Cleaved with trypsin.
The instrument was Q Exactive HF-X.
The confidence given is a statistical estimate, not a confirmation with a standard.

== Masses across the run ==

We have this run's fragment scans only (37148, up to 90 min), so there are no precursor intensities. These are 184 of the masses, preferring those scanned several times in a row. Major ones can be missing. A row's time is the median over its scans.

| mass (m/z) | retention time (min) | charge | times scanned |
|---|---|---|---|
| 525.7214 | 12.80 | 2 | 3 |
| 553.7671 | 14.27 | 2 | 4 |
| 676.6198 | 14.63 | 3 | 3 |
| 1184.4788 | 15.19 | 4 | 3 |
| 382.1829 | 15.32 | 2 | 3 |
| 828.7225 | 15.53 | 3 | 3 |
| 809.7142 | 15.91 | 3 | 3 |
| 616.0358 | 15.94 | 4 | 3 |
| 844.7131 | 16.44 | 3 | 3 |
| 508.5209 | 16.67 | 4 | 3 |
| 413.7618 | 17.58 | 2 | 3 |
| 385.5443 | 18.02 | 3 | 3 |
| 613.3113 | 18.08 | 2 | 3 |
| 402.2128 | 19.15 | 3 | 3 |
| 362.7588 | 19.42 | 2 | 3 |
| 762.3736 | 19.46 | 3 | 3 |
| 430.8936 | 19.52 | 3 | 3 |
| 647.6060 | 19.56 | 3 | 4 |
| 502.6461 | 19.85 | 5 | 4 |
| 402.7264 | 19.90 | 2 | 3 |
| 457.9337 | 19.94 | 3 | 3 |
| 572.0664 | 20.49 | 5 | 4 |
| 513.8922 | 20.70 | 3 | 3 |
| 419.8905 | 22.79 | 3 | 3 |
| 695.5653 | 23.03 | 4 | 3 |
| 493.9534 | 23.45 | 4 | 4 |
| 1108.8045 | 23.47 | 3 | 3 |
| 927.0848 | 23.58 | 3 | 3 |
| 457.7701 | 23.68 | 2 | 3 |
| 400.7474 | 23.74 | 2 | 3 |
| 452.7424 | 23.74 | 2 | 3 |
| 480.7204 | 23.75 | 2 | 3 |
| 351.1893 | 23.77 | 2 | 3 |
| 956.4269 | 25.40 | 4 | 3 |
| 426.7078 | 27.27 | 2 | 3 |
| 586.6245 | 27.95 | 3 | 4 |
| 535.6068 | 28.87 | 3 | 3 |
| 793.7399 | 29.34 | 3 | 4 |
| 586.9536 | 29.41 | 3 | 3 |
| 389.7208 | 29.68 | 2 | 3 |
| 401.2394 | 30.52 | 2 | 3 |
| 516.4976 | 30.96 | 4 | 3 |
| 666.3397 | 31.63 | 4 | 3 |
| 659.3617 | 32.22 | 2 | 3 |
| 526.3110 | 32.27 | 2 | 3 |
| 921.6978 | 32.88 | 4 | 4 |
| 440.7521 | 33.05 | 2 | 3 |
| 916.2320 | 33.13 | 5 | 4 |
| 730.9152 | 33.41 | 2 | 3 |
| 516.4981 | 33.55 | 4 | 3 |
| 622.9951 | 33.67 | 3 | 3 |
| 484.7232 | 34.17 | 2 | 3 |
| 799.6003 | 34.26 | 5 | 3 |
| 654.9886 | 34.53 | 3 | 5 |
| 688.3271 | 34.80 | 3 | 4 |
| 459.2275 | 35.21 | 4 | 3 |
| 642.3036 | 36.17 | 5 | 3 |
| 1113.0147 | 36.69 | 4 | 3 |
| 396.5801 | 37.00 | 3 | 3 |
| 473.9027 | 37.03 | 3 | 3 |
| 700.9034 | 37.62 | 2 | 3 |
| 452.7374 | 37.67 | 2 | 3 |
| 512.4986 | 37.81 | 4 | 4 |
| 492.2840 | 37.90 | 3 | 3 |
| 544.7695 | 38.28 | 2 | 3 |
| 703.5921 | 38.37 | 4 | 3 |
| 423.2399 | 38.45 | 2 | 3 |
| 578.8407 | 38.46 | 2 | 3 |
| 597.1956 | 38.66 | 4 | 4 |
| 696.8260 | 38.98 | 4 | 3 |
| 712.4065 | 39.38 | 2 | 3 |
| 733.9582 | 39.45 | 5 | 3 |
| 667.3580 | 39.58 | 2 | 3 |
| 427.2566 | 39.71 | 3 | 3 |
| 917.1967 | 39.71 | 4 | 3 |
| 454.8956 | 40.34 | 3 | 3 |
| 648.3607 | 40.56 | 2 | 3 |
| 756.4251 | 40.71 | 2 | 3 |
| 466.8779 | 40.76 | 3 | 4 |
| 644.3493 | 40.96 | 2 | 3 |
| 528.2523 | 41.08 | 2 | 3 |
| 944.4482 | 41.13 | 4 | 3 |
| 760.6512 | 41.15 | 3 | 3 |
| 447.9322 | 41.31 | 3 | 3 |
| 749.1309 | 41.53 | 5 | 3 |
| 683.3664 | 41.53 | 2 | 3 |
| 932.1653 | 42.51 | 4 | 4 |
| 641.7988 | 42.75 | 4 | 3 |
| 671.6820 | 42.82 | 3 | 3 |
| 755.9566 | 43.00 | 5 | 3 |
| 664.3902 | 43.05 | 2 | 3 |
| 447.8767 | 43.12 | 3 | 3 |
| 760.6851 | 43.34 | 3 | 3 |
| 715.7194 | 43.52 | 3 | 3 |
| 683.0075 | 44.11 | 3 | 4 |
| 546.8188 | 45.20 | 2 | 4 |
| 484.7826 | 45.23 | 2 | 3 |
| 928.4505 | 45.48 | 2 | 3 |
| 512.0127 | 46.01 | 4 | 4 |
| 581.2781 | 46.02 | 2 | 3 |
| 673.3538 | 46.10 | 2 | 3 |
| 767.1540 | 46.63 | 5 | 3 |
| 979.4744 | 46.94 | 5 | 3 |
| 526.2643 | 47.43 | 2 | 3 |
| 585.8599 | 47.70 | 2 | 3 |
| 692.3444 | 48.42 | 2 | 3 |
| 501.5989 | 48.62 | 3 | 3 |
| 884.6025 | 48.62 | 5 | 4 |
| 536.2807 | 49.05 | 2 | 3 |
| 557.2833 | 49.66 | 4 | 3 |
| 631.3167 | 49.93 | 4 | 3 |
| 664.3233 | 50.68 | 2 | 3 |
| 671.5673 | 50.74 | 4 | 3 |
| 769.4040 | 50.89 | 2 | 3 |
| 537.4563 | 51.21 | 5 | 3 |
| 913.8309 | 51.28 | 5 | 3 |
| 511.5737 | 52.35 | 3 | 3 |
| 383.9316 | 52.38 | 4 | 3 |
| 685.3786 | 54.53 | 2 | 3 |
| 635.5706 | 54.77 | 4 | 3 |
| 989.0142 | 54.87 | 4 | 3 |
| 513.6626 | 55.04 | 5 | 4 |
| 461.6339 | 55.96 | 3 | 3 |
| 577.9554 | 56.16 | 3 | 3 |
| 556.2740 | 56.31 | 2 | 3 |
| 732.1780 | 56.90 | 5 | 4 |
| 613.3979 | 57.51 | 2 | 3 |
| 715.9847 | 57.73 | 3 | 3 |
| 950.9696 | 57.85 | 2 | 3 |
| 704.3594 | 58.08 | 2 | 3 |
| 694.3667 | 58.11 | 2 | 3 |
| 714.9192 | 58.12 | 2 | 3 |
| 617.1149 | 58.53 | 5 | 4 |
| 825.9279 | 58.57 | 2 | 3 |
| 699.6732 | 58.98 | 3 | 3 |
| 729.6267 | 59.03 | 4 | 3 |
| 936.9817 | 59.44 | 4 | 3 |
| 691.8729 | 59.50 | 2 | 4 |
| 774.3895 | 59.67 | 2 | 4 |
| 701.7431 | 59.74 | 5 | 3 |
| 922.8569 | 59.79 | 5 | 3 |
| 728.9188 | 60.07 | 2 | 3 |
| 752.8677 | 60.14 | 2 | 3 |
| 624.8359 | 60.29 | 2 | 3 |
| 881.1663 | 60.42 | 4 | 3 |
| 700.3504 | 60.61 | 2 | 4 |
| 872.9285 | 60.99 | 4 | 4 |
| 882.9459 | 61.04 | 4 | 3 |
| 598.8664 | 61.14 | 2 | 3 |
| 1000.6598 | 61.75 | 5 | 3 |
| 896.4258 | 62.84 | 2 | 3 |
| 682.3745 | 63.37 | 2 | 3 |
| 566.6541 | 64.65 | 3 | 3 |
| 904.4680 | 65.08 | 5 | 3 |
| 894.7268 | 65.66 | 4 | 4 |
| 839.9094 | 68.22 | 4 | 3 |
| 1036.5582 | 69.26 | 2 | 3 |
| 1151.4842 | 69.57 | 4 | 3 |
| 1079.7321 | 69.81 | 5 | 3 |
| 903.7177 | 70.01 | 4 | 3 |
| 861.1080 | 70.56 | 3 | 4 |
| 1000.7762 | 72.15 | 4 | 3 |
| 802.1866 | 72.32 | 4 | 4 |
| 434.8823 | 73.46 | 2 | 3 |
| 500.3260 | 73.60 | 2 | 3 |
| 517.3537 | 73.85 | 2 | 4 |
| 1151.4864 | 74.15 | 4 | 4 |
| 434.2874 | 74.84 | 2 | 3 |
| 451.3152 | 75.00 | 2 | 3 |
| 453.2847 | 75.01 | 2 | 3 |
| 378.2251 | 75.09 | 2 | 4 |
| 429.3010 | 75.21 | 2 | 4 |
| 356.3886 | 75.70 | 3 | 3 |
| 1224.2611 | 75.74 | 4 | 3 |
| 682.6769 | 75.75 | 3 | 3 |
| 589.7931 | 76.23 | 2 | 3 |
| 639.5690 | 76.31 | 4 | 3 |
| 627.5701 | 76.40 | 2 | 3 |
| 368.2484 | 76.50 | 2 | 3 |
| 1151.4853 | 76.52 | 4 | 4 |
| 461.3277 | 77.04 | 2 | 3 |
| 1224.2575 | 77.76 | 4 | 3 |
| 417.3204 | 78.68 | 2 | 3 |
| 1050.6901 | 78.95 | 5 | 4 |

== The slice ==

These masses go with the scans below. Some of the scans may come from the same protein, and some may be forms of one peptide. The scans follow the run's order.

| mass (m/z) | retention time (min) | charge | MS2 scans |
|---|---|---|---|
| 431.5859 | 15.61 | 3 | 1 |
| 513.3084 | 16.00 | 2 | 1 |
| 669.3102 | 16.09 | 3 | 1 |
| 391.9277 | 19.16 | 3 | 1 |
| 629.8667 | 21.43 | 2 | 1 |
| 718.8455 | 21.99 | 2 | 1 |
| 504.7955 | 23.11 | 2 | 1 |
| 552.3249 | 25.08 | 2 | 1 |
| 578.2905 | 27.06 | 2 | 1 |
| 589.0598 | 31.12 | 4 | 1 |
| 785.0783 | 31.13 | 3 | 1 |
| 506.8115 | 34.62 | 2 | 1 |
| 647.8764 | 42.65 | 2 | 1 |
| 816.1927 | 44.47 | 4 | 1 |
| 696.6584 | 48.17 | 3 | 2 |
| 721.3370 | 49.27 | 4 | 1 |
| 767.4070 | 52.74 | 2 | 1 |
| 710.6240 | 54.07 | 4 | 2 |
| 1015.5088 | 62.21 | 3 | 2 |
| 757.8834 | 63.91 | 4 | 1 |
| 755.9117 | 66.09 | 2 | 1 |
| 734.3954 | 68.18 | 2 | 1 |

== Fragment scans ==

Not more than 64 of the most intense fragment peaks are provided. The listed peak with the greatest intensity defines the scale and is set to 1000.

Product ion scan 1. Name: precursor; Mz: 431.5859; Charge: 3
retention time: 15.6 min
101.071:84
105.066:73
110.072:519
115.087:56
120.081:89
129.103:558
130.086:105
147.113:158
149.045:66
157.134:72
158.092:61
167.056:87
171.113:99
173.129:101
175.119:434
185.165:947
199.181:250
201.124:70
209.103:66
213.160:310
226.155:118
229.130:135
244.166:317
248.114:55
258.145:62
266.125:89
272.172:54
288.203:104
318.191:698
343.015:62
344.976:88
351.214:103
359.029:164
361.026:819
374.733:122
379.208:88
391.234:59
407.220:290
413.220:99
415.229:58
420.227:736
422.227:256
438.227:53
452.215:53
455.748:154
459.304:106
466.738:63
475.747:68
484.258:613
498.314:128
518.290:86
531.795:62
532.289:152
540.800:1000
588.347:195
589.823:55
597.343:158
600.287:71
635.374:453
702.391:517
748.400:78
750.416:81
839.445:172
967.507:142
Identified fragments:
175.12 y1+
459.30 y3+
588.35 y4+
702.39 y5+
839.45 y6+
420.23 y6++
455.75 y7++
967.51 y8+
484.26 y8++
540.80 y9++
597.34 y10++
213.16 b2+
158.09 y1-NH3+
475.75 y8-NH3++
531.80 y9-H2O++
532.29 y9-NH3++
185.17 a2+
171.11 LG internal
209.10 AH internal
266.13 GAH internal
379.21 LGAH internal
110.07 immonium H
Proposed peptides:
1) VILGAHNEK(cam)VR, likely

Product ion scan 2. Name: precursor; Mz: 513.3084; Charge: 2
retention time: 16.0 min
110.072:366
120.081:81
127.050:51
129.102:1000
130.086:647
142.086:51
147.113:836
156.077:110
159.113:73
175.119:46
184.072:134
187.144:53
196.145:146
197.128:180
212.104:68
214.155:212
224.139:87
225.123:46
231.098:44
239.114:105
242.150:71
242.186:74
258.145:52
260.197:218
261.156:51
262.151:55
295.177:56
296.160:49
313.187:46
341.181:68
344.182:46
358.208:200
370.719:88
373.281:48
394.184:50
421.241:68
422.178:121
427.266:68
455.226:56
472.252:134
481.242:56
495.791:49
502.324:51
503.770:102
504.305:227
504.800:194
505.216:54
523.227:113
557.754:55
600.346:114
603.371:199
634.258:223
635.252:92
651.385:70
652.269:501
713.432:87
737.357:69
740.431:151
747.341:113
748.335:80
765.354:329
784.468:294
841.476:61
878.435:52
Identified fragments:
147.11 y1+
261.16 y2+
358.21 y3+
472.25 y4+
600.35 y5+
713.43 y6+
784.47 y7+
242.15 b2+
313.19 b3+
129.10 y1-H2O+
130.09 y1-NH3+
341.18 y3-NH3+
455.23 y4-NH3+
224.14 b2-H2O+
225.12 b2-NH3+
295.18 b3-H2O+
296.16 b3-NH3+
651.39 b6-NH3+
214.16 a2+
504.31 prec-H2O++
504.80 prec-NH3++
427.27 ALKN internal
Proposed peptides:
1) QLALKNPNK, near certain

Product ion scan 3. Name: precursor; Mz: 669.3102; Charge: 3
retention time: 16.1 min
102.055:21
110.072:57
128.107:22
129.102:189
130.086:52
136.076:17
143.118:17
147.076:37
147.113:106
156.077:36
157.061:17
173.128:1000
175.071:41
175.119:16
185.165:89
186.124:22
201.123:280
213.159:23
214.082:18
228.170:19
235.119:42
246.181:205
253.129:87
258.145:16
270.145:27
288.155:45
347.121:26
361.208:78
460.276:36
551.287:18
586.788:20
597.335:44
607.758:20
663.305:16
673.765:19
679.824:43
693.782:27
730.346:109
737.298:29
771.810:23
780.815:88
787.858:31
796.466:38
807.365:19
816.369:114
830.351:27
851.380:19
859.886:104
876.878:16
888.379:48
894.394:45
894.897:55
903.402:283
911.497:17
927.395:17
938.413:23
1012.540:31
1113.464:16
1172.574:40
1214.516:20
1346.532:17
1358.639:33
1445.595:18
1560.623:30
Identified fragments:
147.11 y1+
246.18 y2+
361.21 y3+
460.28 y4+
597.34 y5+
796.47 y7+
911.50 y8+
1012.54 y9+
1172.57 y10+
586.79 y10++
1358.64 y12+
679.82 y12++
730.35 y13++
787.86 y14++
816.37 y15++
859.89 y16++
903.40 y17++
201.12 b2+
288.16 b3+
129.10 y1-H2O+
130.09 y1-NH3+
228.17 y2-H2O+
807.37 y15-H2O++
851.38 y16-NH3++
894.39 y17-H2O++
270.15 b3-H2O+
173.13 a2+
663.31 prec-H2O+++
147.08 SS-CO internal
157.06 SS-H2O internal
175.07 SS internal
347.12 SSGD internal
102.06 immonium E
110.07 immonium H
894.90 y17-H2O++ iso1
Proposed peptides:
1) SLSSGDTGEC(cam)TDKAHVDVK, near certain

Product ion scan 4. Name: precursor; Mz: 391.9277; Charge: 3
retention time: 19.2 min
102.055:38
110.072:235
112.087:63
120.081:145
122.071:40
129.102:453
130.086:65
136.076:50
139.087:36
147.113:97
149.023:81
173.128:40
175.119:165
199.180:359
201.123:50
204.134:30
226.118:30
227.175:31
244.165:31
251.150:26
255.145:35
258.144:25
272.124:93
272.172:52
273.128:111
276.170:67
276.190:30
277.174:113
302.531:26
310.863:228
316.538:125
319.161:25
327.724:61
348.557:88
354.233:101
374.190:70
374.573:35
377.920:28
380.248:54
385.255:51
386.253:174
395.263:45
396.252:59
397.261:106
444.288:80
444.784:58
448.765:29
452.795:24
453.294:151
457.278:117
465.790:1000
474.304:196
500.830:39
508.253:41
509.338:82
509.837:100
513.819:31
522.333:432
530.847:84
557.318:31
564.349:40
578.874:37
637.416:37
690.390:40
Identified fragments:
175.12 y1+
272.17 y2+
385.26 y3+
327.72 y5++
474.30 y7++
316.54 y7+++
530.85 y8++
354.23 y8+++
227.18 b2+
395.26 b6++
255.15 y2-NH3+
637.42 y5-NH3+
397.26 y6-NH3++
465.79 y7-NH3++
522.33 y8-NH3++
199.18 a2+
386.25 prec-NH3+++
251.15 IH internal
110.07 immonium H
112.09 immonium R-NH3
Proposed peptides:
1) LIHRLRLPR, near certain

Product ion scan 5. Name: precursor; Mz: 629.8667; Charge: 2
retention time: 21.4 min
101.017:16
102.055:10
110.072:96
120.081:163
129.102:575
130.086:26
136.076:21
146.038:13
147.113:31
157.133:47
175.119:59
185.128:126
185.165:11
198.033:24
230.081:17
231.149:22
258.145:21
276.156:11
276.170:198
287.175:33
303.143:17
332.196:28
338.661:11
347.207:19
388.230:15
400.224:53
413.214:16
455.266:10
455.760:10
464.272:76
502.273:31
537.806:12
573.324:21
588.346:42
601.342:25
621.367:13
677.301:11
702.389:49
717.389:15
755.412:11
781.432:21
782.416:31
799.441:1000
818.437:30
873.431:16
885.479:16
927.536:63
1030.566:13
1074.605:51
Identified fragments:
175.12 y1+
502.27 y4+
601.34 y5+
702.39 y6+
799.44 y7+
400.22 y7++
927.54 y8+
464.27 y8++
1074.61 y9+
537.81 y9++
573.32 y10++
185.13 b2+
332.20 b3+
781.43 y7-H2O+
782.42 y7-NH3+
455.27 y8-H2O++
455.76 y8-NH3++
157.13 a2+
276.17 FK internal
347.21 AFK internal
120.08 immonium F
Proposed peptides:
1) IAFKPTVAQQR, near certain

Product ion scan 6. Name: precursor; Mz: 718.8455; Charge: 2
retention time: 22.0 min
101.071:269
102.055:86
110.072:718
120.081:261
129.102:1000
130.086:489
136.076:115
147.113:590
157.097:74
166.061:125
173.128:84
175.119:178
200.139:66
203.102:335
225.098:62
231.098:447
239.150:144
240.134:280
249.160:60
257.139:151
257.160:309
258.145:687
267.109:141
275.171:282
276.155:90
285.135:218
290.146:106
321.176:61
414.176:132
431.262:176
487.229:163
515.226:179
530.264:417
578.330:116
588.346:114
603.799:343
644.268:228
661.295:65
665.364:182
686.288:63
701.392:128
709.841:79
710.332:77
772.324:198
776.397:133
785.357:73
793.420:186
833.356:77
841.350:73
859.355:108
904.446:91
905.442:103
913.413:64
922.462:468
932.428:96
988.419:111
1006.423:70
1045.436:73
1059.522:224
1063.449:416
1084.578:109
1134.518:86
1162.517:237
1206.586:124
Identified fragments:
147.11 y1+
275.17 y2+
431.26 y4+
578.33 y5+
665.36 y6+
793.42 y7+
922.46 y8+
1059.52 y9+
530.26 y9++
1206.59 y10+
603.80 y10++
231.10 b2+
515.23 b4+
644.27 b5+
772.32 b6+
859.36 b7+
1006.42 b8+
1063.45 b9+
1162.52 b10+
129.10 y1-H2O+
130.09 y1-NH3+
257.16 y2-H2O+
258.15 y2-NH3+
776.40 y7-NH3+
904.45 y8-H2O+
905.44 y8-NH3+
841.35 b7-H2O+
988.42 b8-H2O+
1045.44 b9-H2O+
203.10 a2+
487.23 a4+
1134.52 a10+
709.84 prec-H2O++
710.33 prec-NH3++
157.10 GV internal
257.14 FH-CO internal
267.11 HE internal
285.14 FH internal
414.18 EFH internal
101.07 immonium Q
102.06 immonium E
110.07 immonium H
120.08 immonium F
Proposed peptides:
1) TEFHEQSFGVQK, near certain

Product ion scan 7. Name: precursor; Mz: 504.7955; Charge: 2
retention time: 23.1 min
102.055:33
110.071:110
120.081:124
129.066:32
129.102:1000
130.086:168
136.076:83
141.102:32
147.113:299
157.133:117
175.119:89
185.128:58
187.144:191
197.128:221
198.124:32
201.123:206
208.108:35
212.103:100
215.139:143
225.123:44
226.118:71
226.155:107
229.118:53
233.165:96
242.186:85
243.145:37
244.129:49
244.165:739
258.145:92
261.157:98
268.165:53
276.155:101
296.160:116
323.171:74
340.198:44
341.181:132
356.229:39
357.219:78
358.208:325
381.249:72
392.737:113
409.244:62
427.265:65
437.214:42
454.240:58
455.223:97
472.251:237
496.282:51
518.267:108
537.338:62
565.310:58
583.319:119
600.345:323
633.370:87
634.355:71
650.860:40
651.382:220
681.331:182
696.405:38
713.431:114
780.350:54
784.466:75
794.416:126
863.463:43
Against scan 2, this peptide measures about 17.03 Da lighter. The peaks in common include scan 2's y1+, y2+, y3+, y4+, y5+, y6+ and y7+. Moved by the same mass: that scan's b2+ to 225.12, b3+ to 296.16.
Identified fragments:
147.11 y1+
261.16 y2+
358.21 y3+
472.25 y4+
600.35 y5+
713.43 y6+
357.22 y6++
784.47 y7+
392.74 y7++
225.12 b2+
296.16 b3+
409.24 b4+
537.34 b5+
651.38 b6+
129.10 y1-H2O+
130.09 y1-NH3+
243.15 y2-H2O+
244.13 y2-NH3+
340.20 y3-H2O+
341.18 y3-NH3+
454.24 y4-H2O+
455.22 y4-NH3+
583.32 y5-NH3+
696.41 y6-NH3+
633.37 b6-H2O+
634.36 b6-NH3+
197.13 a2+
268.17 a3+
381.25 a4+
496.28 prec-NH3++
157.13 LA-CO internal
185.13 LA internal
212.10 NP internal
242.19 LK internal
356.23 LKN internal
427.27 ALKN internal
Proposed peptides:
1) (pyro)-QLALKNPNK, near certain

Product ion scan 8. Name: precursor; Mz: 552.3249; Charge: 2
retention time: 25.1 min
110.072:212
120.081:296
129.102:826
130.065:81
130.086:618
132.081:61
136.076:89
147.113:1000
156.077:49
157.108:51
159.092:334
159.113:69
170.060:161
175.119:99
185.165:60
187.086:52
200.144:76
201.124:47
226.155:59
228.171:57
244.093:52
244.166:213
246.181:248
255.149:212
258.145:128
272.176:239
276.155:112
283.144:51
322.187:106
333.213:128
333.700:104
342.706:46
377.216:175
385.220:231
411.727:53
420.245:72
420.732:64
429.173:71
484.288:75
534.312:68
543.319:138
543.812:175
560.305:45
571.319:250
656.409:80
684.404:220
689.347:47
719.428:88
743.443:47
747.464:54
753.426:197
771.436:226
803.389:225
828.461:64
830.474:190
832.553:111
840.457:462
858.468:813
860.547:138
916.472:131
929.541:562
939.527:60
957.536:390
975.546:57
Identified fragments:
147.11 y1+
246.18 y2+
333.21 y3+
420.25 y4+
719.43 y7+
385.22 b3+
484.29 b4+
571.32 b5+
684.40 b6+
342.71 b6++
771.44 b7+
858.47 b8+
957.54 b9+
129.10 y1-H2O+
130.09 y1-NH3+
228.17 y2-H2O+
333.70 b6-H2O++
753.43 b7-H2O+
377.22 b7-H2O++
840.46 b8-H2O+
420.73 b8-H2O++
939.53 b9-H2O+
656.41 a6+
743.44 a7+
830.47 a8+
929.54 a9+
543.32 prec-H2O++
543.81 prec-NH3++
201.12 SL internal
Proposed peptides:
1) RIDVSLSSVK, near certain

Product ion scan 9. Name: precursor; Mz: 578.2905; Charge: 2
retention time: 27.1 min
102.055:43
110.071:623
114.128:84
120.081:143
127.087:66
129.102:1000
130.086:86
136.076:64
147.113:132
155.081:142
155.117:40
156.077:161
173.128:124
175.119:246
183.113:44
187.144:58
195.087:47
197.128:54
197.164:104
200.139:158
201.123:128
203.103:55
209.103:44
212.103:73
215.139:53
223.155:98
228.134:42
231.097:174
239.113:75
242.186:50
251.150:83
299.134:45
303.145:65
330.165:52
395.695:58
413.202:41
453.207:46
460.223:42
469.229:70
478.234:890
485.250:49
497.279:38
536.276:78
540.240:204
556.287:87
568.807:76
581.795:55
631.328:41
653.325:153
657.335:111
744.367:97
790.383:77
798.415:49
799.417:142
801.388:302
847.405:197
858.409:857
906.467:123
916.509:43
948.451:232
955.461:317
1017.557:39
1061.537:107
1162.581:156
Identified fragments:
175.12 y1+
485.25 y3+
556.29 y4+
657.34 y5+
744.37 y6+
801.39 y7+
858.41 y8+
955.46 y9+
478.23 y9++
201.12 b2+
469.23 y9-H2O++
183.11 b2-H2O+
653.33 b8-H2O+
173.13 a2+
212.10 PGG internal
299.13 SPGG internal
120.08 immonium F
136.08 immonium Y
Proposed peptides:
1) LSPGGSTAFYR, near certain

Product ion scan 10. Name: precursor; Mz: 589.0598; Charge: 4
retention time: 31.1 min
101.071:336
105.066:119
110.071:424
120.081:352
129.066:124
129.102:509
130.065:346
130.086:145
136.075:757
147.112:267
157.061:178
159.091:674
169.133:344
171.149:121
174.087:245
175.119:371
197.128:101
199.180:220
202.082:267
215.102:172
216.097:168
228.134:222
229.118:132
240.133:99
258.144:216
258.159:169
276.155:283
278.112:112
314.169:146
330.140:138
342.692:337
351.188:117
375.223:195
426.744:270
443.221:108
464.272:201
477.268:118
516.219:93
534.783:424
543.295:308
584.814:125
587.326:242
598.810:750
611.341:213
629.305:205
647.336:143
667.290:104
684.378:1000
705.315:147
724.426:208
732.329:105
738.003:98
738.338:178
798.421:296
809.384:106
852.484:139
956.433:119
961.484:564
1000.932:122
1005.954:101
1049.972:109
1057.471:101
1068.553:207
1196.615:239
Identified fragments:
175.12 y1+
587.33 y5+
684.38 y6+
342.69 y6++
798.42 y7+
961.48 y8+
351.19 b3+
464.27 b4+
611.34 b5+
724.43 b6+
852.48 b7+
426.74 b7++
477.27 b8++
1068.55 b9+
534.78 b9++
1196.62 b10+
598.81 b10++
647.34 b11++
169.13 PV-CO internal
197.13 PV internal
228.13 QV internal
278.11 YN internal
101.07 immonium Q
110.07 immonium H
120.08 immonium F
136.08 immonium Y
Proposed peptides:
1) RGHLFLQTDQPVYNPGQQVR, near certain

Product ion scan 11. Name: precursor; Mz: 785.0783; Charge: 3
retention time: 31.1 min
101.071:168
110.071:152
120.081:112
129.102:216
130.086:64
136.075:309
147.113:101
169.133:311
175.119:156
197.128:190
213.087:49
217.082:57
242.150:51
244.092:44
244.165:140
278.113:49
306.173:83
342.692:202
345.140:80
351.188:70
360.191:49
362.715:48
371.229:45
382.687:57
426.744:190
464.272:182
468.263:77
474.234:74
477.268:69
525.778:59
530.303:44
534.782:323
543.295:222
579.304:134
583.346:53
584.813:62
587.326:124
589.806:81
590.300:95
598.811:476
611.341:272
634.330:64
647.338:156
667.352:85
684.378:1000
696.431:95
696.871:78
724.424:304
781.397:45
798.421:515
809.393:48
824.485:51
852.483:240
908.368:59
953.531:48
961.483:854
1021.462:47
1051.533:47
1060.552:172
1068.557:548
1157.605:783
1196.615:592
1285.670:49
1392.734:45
The same neutral mass as scan 10, in a different charge state and at about the same time. The peaks in common include scan 10's b10++, b11++, y1+, y5+, y6+, y6++, y7+ and y8+.
Identified fragments:
175.12 y1+
530.30 y4+
587.33 y5+
684.38 y6+
342.69 y6++
798.42 y7+
961.48 y8+
1060.55 y9+
1157.61 y10+
579.30 y10++
1285.67 y11+
351.19 b3+
464.27 b4+
611.34 b5+
306.17 b5++
724.42 b6+
362.72 b6++
852.48 b7+
426.74 b7++
953.53 b8+
477.27 b8++
1068.56 b9+
534.78 b9++
1196.62 b10+
598.81 b10++
647.34 b11++
1392.73 b12+
696.87 b12++
667.35 y6-NH3+
781.40 y7-NH3+
468.26 b8-H2O++
1051.53 b9-NH3+
525.78 b9-H2O++
589.81 b10-H2O++
590.30 b10-NH3++
583.35 a5+
696.43 a6+
824.49 a7+
169.13 PV-CO internal
197.13 PV internal
217.08 TD internal
242.15 LQ internal
244.09 DQ internal
278.11 YN internal
345.14 QTD internal
360.19 PVY internal
474.23 PVYN internal
101.07 immonium Q
110.07 immonium H
120.08 immonium F
136.08 immonium Y
Proposed peptides:
1) RGHLFLQTDQPVYNPGQQVR, near certain

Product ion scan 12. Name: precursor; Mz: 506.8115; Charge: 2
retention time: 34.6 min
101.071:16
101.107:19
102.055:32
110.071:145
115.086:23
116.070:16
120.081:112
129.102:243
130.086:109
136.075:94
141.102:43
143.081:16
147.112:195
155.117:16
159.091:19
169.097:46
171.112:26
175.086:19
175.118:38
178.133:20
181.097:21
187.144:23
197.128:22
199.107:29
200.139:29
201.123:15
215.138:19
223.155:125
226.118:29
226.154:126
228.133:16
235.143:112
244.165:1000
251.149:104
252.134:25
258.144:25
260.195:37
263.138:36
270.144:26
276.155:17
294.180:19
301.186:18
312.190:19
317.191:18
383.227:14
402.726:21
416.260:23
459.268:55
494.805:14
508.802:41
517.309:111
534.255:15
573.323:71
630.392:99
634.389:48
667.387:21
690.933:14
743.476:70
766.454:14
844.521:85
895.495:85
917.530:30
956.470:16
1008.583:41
Identified fragments:
175.12 y1+
317.19 y3+
416.26 y4+
517.31 y5+
630.39 y6+
743.48 y7+
844.52 y8+
169.10 b2+
270.14 b3+
383.23 b4+
252.13 b3-H2O+
141.10 a2+
Proposed peptides:
1) APTLLTVAAR, very likely

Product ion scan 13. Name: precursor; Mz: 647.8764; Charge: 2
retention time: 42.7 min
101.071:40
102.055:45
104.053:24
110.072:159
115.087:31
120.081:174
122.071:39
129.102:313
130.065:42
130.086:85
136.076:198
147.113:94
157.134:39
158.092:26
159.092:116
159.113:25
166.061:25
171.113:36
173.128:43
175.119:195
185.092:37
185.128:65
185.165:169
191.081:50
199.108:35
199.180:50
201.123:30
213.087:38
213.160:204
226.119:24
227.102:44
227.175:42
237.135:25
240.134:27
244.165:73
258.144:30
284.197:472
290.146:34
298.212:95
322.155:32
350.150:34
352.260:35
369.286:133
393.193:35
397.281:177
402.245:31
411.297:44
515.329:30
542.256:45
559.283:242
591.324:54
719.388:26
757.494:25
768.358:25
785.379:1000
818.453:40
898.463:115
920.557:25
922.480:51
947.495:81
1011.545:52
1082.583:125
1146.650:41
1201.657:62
Identified fragments:
175.12 y1+
559.28 y5+
785.38 y7+
393.19 y7++
898.46 y8+
1011.55 y9+
1082.58 y10+
591.32 y11++
213.16 b2+
284.20 b3+
397.28 b4+
158.09 y1-NH3+
542.26 y5-NH3+
768.36 y7-NH3+
185.17 a2+
369.29 a4+
157.13 AL-CO internal
171.11 VA internal
185.09 PS internal
185.13 AL internal
199.11 PE-CO internal
199.18 LI-CO internal
227.10 PE internal
227.18 LI internal
298.21 ALI internal
102.06 immonium E
Proposed peptides:
1) LVALIPEPSAER, very likely

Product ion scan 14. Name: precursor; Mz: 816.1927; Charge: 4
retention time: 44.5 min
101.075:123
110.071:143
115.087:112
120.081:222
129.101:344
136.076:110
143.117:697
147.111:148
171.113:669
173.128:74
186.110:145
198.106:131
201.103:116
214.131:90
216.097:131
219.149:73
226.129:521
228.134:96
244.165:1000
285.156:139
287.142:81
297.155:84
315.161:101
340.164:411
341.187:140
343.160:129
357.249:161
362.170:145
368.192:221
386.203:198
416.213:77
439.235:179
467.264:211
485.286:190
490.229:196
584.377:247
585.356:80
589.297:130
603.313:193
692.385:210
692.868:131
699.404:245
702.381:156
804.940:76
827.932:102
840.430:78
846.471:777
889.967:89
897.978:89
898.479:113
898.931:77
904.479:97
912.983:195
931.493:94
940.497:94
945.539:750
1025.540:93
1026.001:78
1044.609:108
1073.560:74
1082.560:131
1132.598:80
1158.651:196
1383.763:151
Identified fragments:
147.11 y1+
244.17 y2+
357.25 y3+
584.38 y5+
699.40 y6+
846.47 y7+
945.54 y8+
1044.61 y9+
1158.65 y10+
1383.76 y12+
692.39 y12++
804.94 y14++
171.11 b2+
285.16 b3+
386.20 b4+
129.10 y1-H2O+
368.19 b4-H2O+
467.26 b5-H2O+
931.49 b16-NH3++
143.12 a2+
216.10 NT internal
228.13 VQ internal
340.16 PQN internal
343.16 DVQ internal
362.17 VFD internal
490.23 FDVQ internal
110.07 immonium H
120.08 immonium F
Proposed peptides:
1) VANTVIQTK(hex)VVNHSPQPQNVVFDVQIPK, very likely

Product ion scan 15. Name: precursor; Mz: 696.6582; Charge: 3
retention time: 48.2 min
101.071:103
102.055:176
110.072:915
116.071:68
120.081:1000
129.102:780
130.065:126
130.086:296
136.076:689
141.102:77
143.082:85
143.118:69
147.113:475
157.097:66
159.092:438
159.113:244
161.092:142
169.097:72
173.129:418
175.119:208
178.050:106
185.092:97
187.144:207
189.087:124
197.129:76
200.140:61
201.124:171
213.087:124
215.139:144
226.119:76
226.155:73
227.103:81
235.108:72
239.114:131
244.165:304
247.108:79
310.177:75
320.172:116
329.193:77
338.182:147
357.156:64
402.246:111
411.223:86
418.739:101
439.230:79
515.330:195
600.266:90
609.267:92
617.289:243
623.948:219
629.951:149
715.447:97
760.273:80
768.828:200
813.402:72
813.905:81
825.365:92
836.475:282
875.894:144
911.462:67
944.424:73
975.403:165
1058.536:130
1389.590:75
Identified fragments:
147.11 y1+
310.18 y2+
411.22 y3+
911.46 y7+
1058.54 y8+
189.09 b2+
129.10 y1-H2O+
130.09 y1-NH3+
357.16 b3-H2O+
161.09 a2+
226.12 PAG internal
102.06 immonium E
110.07 immonium H
120.08 immonium F
136.08 immonium Y
159.09 immonium W
Proposed peptides:
1) TSWSPAGEN(deam)VFSYHITYK, toss-up
2) TSWSPAGENVFSYHITYK at M+1, long shot
Deamidation and a 13C precursor both add about 1 Da.

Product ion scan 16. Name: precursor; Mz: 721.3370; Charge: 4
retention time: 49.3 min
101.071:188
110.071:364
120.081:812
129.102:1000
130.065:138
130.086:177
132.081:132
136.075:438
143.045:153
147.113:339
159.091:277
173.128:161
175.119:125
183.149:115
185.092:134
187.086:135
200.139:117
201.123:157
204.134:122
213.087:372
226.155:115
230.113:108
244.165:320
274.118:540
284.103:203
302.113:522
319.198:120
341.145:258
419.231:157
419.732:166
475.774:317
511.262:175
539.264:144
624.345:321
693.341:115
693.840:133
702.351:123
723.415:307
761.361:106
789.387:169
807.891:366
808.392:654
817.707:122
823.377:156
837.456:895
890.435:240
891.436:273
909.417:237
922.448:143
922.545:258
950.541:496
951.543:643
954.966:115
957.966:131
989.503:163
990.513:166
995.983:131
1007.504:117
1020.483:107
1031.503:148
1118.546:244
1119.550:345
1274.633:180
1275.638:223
Identified fragments:
147.11 y1+
204.13 y2+
954.97 y16++
1020.48 y17++
761.36 y19+++
823.38 y20+++
302.11 b2+
129.10 y1-H2O+
130.09 y1-NH3+
284.10 b2-H2O+
274.12 a2+
101.07 immonium Q
110.07 immonium H
136.08 immonium Y
159.09 immonium W
Proposed peptides:
1) DWIWNQMHIDEERNDSLPHYVGK, very likely
Probably co-isolated: RPQELVNLLSDPDQGVEVTGHFETAK, 4+, precursor 720.62. Ions: y3+ 319.20, b4+ 511.26, b5+ 624.35, b6+ 723.42, y7+ 789.39, b7+ 837.46, y8+ 890.44, b8+ 950.54, y9+ 989.50, y10+ 1118.55, y12+ 1274.63

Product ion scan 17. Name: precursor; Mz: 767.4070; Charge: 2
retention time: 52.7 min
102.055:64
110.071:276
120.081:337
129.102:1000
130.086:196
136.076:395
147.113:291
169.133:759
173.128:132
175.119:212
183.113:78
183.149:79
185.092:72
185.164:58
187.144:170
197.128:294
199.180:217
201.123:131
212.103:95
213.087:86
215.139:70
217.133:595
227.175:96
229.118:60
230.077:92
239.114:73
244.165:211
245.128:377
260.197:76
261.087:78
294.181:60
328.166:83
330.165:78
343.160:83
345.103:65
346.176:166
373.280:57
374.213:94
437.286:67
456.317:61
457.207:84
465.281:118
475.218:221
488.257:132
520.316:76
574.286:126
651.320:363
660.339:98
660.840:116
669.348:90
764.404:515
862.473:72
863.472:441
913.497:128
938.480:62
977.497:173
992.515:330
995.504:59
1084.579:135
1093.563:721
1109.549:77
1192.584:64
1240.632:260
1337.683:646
Identified fragments:
175.12 y1+
374.21 y3+
488.26 y4+
651.32 y5+
764.40 y6+
863.47 y7+
992.52 y8+
1093.56 y9+
1240.63 y10+
1337.68 y11+
669.35 y11++
197.13 b2+
294.18 b3+
660.34 y11-H2O++
169.13 a2+
201.12 EV-CO internal
217.13 PF-CO internal
229.12 EV internal
245.13 PF internal
328.17 PFT-H2O internal
330.17 TEV internal
346.18 PFT internal
475.22 PFTE internal
574.29 PFTEV internal
102.06 immonium E
120.08 immonium F
136.08 immonium Y
660.84 y11-H2O++ iso1
Proposed peptides:
1) PVPFTEVLYNAQR, near certain

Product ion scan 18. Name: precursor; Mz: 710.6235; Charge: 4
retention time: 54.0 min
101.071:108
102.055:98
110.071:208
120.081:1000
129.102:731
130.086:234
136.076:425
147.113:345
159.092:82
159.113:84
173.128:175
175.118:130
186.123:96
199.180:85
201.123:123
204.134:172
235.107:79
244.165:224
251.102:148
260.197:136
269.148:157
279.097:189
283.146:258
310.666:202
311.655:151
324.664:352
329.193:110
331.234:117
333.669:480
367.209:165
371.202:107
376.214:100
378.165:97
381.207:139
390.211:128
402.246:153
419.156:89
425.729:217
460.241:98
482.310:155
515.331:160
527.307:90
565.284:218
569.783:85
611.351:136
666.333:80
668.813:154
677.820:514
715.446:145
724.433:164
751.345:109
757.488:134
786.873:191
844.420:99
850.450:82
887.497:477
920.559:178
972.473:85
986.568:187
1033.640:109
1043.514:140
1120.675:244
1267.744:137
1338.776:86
Identified fragments:
147.11 y1+
260.20 y2+
331.23 y3+
757.49 y6+
920.56 y7+
1033.64 y8+
1120.68 y9+
1267.74 y10+
1338.78 y11+
371.20 b3+
565.28 b5+
283.15 b5++
666.33 b6+
333.67 b6++
390.21 b7++
850.45 b8+
425.73 b8++
569.78 b11++
677.82 b13++
786.87 b15++
129.10 y1-H2O+
130.09 y1-NH3+
120.08 b2-NH3++
324.66 b6-H2O++
381.21 b7-H2O++
460.24 b9-H2O++
668.81 b13-H2O++
173.13 SL-CO internal
201.12 SL internal
235.11 FS internal
101.07 immonium Q
110.07 immonium H
136.08 immonium Y
Proposed peptides:
1) RVDGHTLASSNTDFAFSLYK(cam)QLALK, likely

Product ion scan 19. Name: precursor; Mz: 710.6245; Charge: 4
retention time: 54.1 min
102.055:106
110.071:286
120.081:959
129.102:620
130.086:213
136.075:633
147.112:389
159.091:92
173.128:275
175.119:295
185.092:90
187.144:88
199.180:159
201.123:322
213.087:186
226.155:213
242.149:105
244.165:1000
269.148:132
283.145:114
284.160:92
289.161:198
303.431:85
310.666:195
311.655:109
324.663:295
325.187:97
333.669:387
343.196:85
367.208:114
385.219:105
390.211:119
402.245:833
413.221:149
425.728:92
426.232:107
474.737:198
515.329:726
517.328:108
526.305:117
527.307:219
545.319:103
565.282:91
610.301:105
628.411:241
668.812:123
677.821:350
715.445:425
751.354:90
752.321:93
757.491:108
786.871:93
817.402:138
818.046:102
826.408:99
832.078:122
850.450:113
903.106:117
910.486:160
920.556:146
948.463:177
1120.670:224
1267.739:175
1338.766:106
Identified fragments:
147.11 y1+
757.49 y6+
920.56 y7+
517.33 y8++
1120.67 y9+
1267.74 y10+
1338.77 y11+
565.28 b5+
283.15 b5++
333.67 b6++
390.21 b7++
850.45 b8+
425.73 b8++
677.82 b13++
751.35 b14++
786.87 b15++
129.10 y1-H2O+
130.09 y1-NH3+
324.66 b6-H2O++
668.81 b13-H2O++
110.07 immonium H
136.08 immonium Y
Proposed peptides:
1) RVDGHTLASSNTDFAFSLYK(cam)QLALK, likely

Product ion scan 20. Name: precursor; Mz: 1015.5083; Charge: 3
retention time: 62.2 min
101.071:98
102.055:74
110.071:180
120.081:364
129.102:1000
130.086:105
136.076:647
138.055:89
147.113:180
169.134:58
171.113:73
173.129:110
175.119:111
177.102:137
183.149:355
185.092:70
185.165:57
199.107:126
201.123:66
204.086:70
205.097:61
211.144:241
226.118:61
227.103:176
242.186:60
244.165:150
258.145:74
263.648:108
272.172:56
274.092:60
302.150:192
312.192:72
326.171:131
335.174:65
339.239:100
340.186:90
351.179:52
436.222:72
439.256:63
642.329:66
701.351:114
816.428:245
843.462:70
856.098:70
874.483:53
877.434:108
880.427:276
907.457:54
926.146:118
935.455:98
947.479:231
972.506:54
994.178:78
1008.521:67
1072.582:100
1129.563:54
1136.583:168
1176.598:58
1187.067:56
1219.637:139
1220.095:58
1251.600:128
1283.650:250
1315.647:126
Identified fragments:
147.11 y1+
335.17 y3+
436.22 y4+
880.43 y8+
1008.52 y9+
1136.58 y11+
1283.65 y12+
642.33 y12++
1129.56 y20++
1187.07 y21++
1251.60 y22++
1315.65 y23++
947.48 y25+++
205.10 b2+
302.15 b3+
1176.60 b10+
129.10 y1-H2O+
130.09 y1-NH3+
816.43 y8-CH4SO+
1072.58 y11-CH4SO+
177.10 a2+
994.18 prec-CH4SO+++
339.24 PIK internal
101.07 immonium Q
102.06 immonium E
120.08 immonium F
Proposed peptides:
1) GFPIKEDFLEQSEQLFGAKPM(ox)SLTGMK, near certain

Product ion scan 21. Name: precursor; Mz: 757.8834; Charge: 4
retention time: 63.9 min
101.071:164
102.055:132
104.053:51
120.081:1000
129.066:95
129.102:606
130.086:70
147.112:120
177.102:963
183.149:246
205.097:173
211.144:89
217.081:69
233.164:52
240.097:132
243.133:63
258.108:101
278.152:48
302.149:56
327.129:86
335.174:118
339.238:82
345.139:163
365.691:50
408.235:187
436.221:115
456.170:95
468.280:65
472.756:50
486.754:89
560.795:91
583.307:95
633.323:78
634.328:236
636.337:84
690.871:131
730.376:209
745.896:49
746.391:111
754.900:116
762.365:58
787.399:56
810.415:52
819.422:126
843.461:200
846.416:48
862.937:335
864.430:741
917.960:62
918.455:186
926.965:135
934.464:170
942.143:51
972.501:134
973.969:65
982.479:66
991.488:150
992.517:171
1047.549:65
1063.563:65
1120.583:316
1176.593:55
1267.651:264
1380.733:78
Against scan 20, this peptide measures about 16.00 Da lighter. The peaks in common include scan 20's b2+, b3+, b10+, y1+, y3+ and y4+. Moved by the same mass, divided by the ion's charge: scan 20's y8+ to 864.43, y9+ to 992.52, y11+ to 1120.58, y12+ to 1267.65, y12++ to 634.33.
Identified fragments:
147.11 y1+
278.15 y2+
335.17 y3+
436.22 y4+
636.34 y6+
864.43 y8+
992.52 y9+
1063.56 y10+
1120.58 y11+
560.80 y11++
1267.65 y12+
634.33 y12++
1380.73 y13+
690.87 y13++
754.90 y14++
819.42 y15++
862.94 y16++
926.97 y17++
991.49 y18++
942.14 y25+++
205.10 b2+
302.15 b3+
787.40 b7+
934.46 b8+
1047.55 b9+
1176.59 b10+
129.10 y1-H2O+
130.09 y1-NH3+
846.42 y8-H2O+
745.90 y14-H2O++
746.39 y14-NH3++
810.42 y15-H2O++
917.96 y17-H2O++
918.46 y17-NH3++
982.48 y18-H2O++
177.10 a2+
129.07 GA internal
183.15 PI-CO internal
211.14 PI internal
217.08 SE internal
240.10 EQ-H2O internal
243.13 LE internal
258.11 EQ internal
327.13 EQS-H2O internal
339.24 PIK internal
345.14 EQS internal
468.28 PIKE internal
583.31 PIKED internal
730.38 PIKEDF internal
101.07 immonium Q
102.06 immonium E
104.05 immonium M
120.08 immonium F
Proposed peptides:
1) GFPIKEDFLEQSEQLFGAKPMSLTGMK, near certain

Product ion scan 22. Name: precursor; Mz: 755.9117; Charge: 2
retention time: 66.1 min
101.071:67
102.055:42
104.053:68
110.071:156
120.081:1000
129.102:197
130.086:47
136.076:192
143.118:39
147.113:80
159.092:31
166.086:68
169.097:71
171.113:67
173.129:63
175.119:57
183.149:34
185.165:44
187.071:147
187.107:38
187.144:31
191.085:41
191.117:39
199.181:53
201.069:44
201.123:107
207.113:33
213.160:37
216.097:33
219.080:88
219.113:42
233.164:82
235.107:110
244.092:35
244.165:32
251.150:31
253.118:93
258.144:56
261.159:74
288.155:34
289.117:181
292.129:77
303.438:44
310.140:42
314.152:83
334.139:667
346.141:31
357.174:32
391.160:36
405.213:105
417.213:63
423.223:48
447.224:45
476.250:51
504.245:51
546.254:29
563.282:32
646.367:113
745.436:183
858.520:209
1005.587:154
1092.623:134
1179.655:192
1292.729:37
Identified fragments:
646.37 y5+
745.44 y6+
858.52 y7+
1005.59 y8+
1092.62 y9+
1179.66 y10+
1292.73 y11+
219.08 b2+
261.16 y2-H2O+
201.07 b2-H2O+
314.15 b3-H2O+
191.09 a2+
288.16 SLS internal
104.05 immonium M
120.08 immonium F
Proposed peptides:
1) MSLSSFIVNRPFL, near certain

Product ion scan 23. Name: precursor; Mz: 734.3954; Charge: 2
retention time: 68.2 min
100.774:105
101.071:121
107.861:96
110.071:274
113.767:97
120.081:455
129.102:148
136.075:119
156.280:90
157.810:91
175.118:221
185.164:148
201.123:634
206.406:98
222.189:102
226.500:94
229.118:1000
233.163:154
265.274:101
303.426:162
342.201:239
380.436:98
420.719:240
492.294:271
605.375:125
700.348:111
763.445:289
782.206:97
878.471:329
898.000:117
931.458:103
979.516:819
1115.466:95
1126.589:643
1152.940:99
Identified fragments:
175.12 y1+
492.29 y4+
605.38 y5+
763.45 y7+
878.47 y8+
979.52 y9+
1126.59 y10+
229.12 b2+
342.20 b3+
201.12 a2+
120.08 immonium F
Proposed peptides:
1) DLLFTDSAIGFLR, near certain

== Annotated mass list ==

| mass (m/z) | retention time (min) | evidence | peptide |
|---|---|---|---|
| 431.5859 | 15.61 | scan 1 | VILGAHNEK(cam)VR (uncertain) |
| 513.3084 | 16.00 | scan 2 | QLALKNPNK |
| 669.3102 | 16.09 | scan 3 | SLSSGDTGEC(cam)TDKAHVDVK |
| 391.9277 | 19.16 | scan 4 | LIHRLRLPR |
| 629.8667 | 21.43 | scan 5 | IAFKPTVAQQR |
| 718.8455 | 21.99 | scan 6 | TEFHEQSFGVQK |
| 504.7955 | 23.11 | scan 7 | (pyro)-QLALKNPNK |
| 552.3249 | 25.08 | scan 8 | RIDVSLSSVK |
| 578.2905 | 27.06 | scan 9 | LSPGGSTAFYR |
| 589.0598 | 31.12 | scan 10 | RGHLFLQTDQPVYNPGQQVR |
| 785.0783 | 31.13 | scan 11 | RGHLFLQTDQPVYNPGQQVR |
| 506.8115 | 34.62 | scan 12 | APTLLTVAAR |
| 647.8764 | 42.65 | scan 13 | LVALIPEPSAER |
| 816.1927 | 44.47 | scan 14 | VANTVIQTK(hex)VVNHSPQPQNVVFDVQIPK |
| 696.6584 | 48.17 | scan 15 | TSWSPAGEN(deam)VFSYHITYK (uncertain) |
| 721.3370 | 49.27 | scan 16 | DWIWNQMHIDEERNDSLPHYVGK |
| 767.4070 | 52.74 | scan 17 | PVPFTEVLYNAQR |
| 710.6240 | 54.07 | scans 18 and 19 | RVDGHTLASSNTDFAFSLYK(cam)QLALK (uncertain) |
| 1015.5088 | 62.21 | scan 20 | GFPIKEDFLEQSEQLFGAKPM(ox)SLTGMK |
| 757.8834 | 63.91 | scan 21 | GFPIKEDFLEQSEQLFGAKPMSLTGMK |
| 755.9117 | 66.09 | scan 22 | MSLSSFIVNRPFL |
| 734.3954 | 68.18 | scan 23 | DLLFTDSAIGFLR |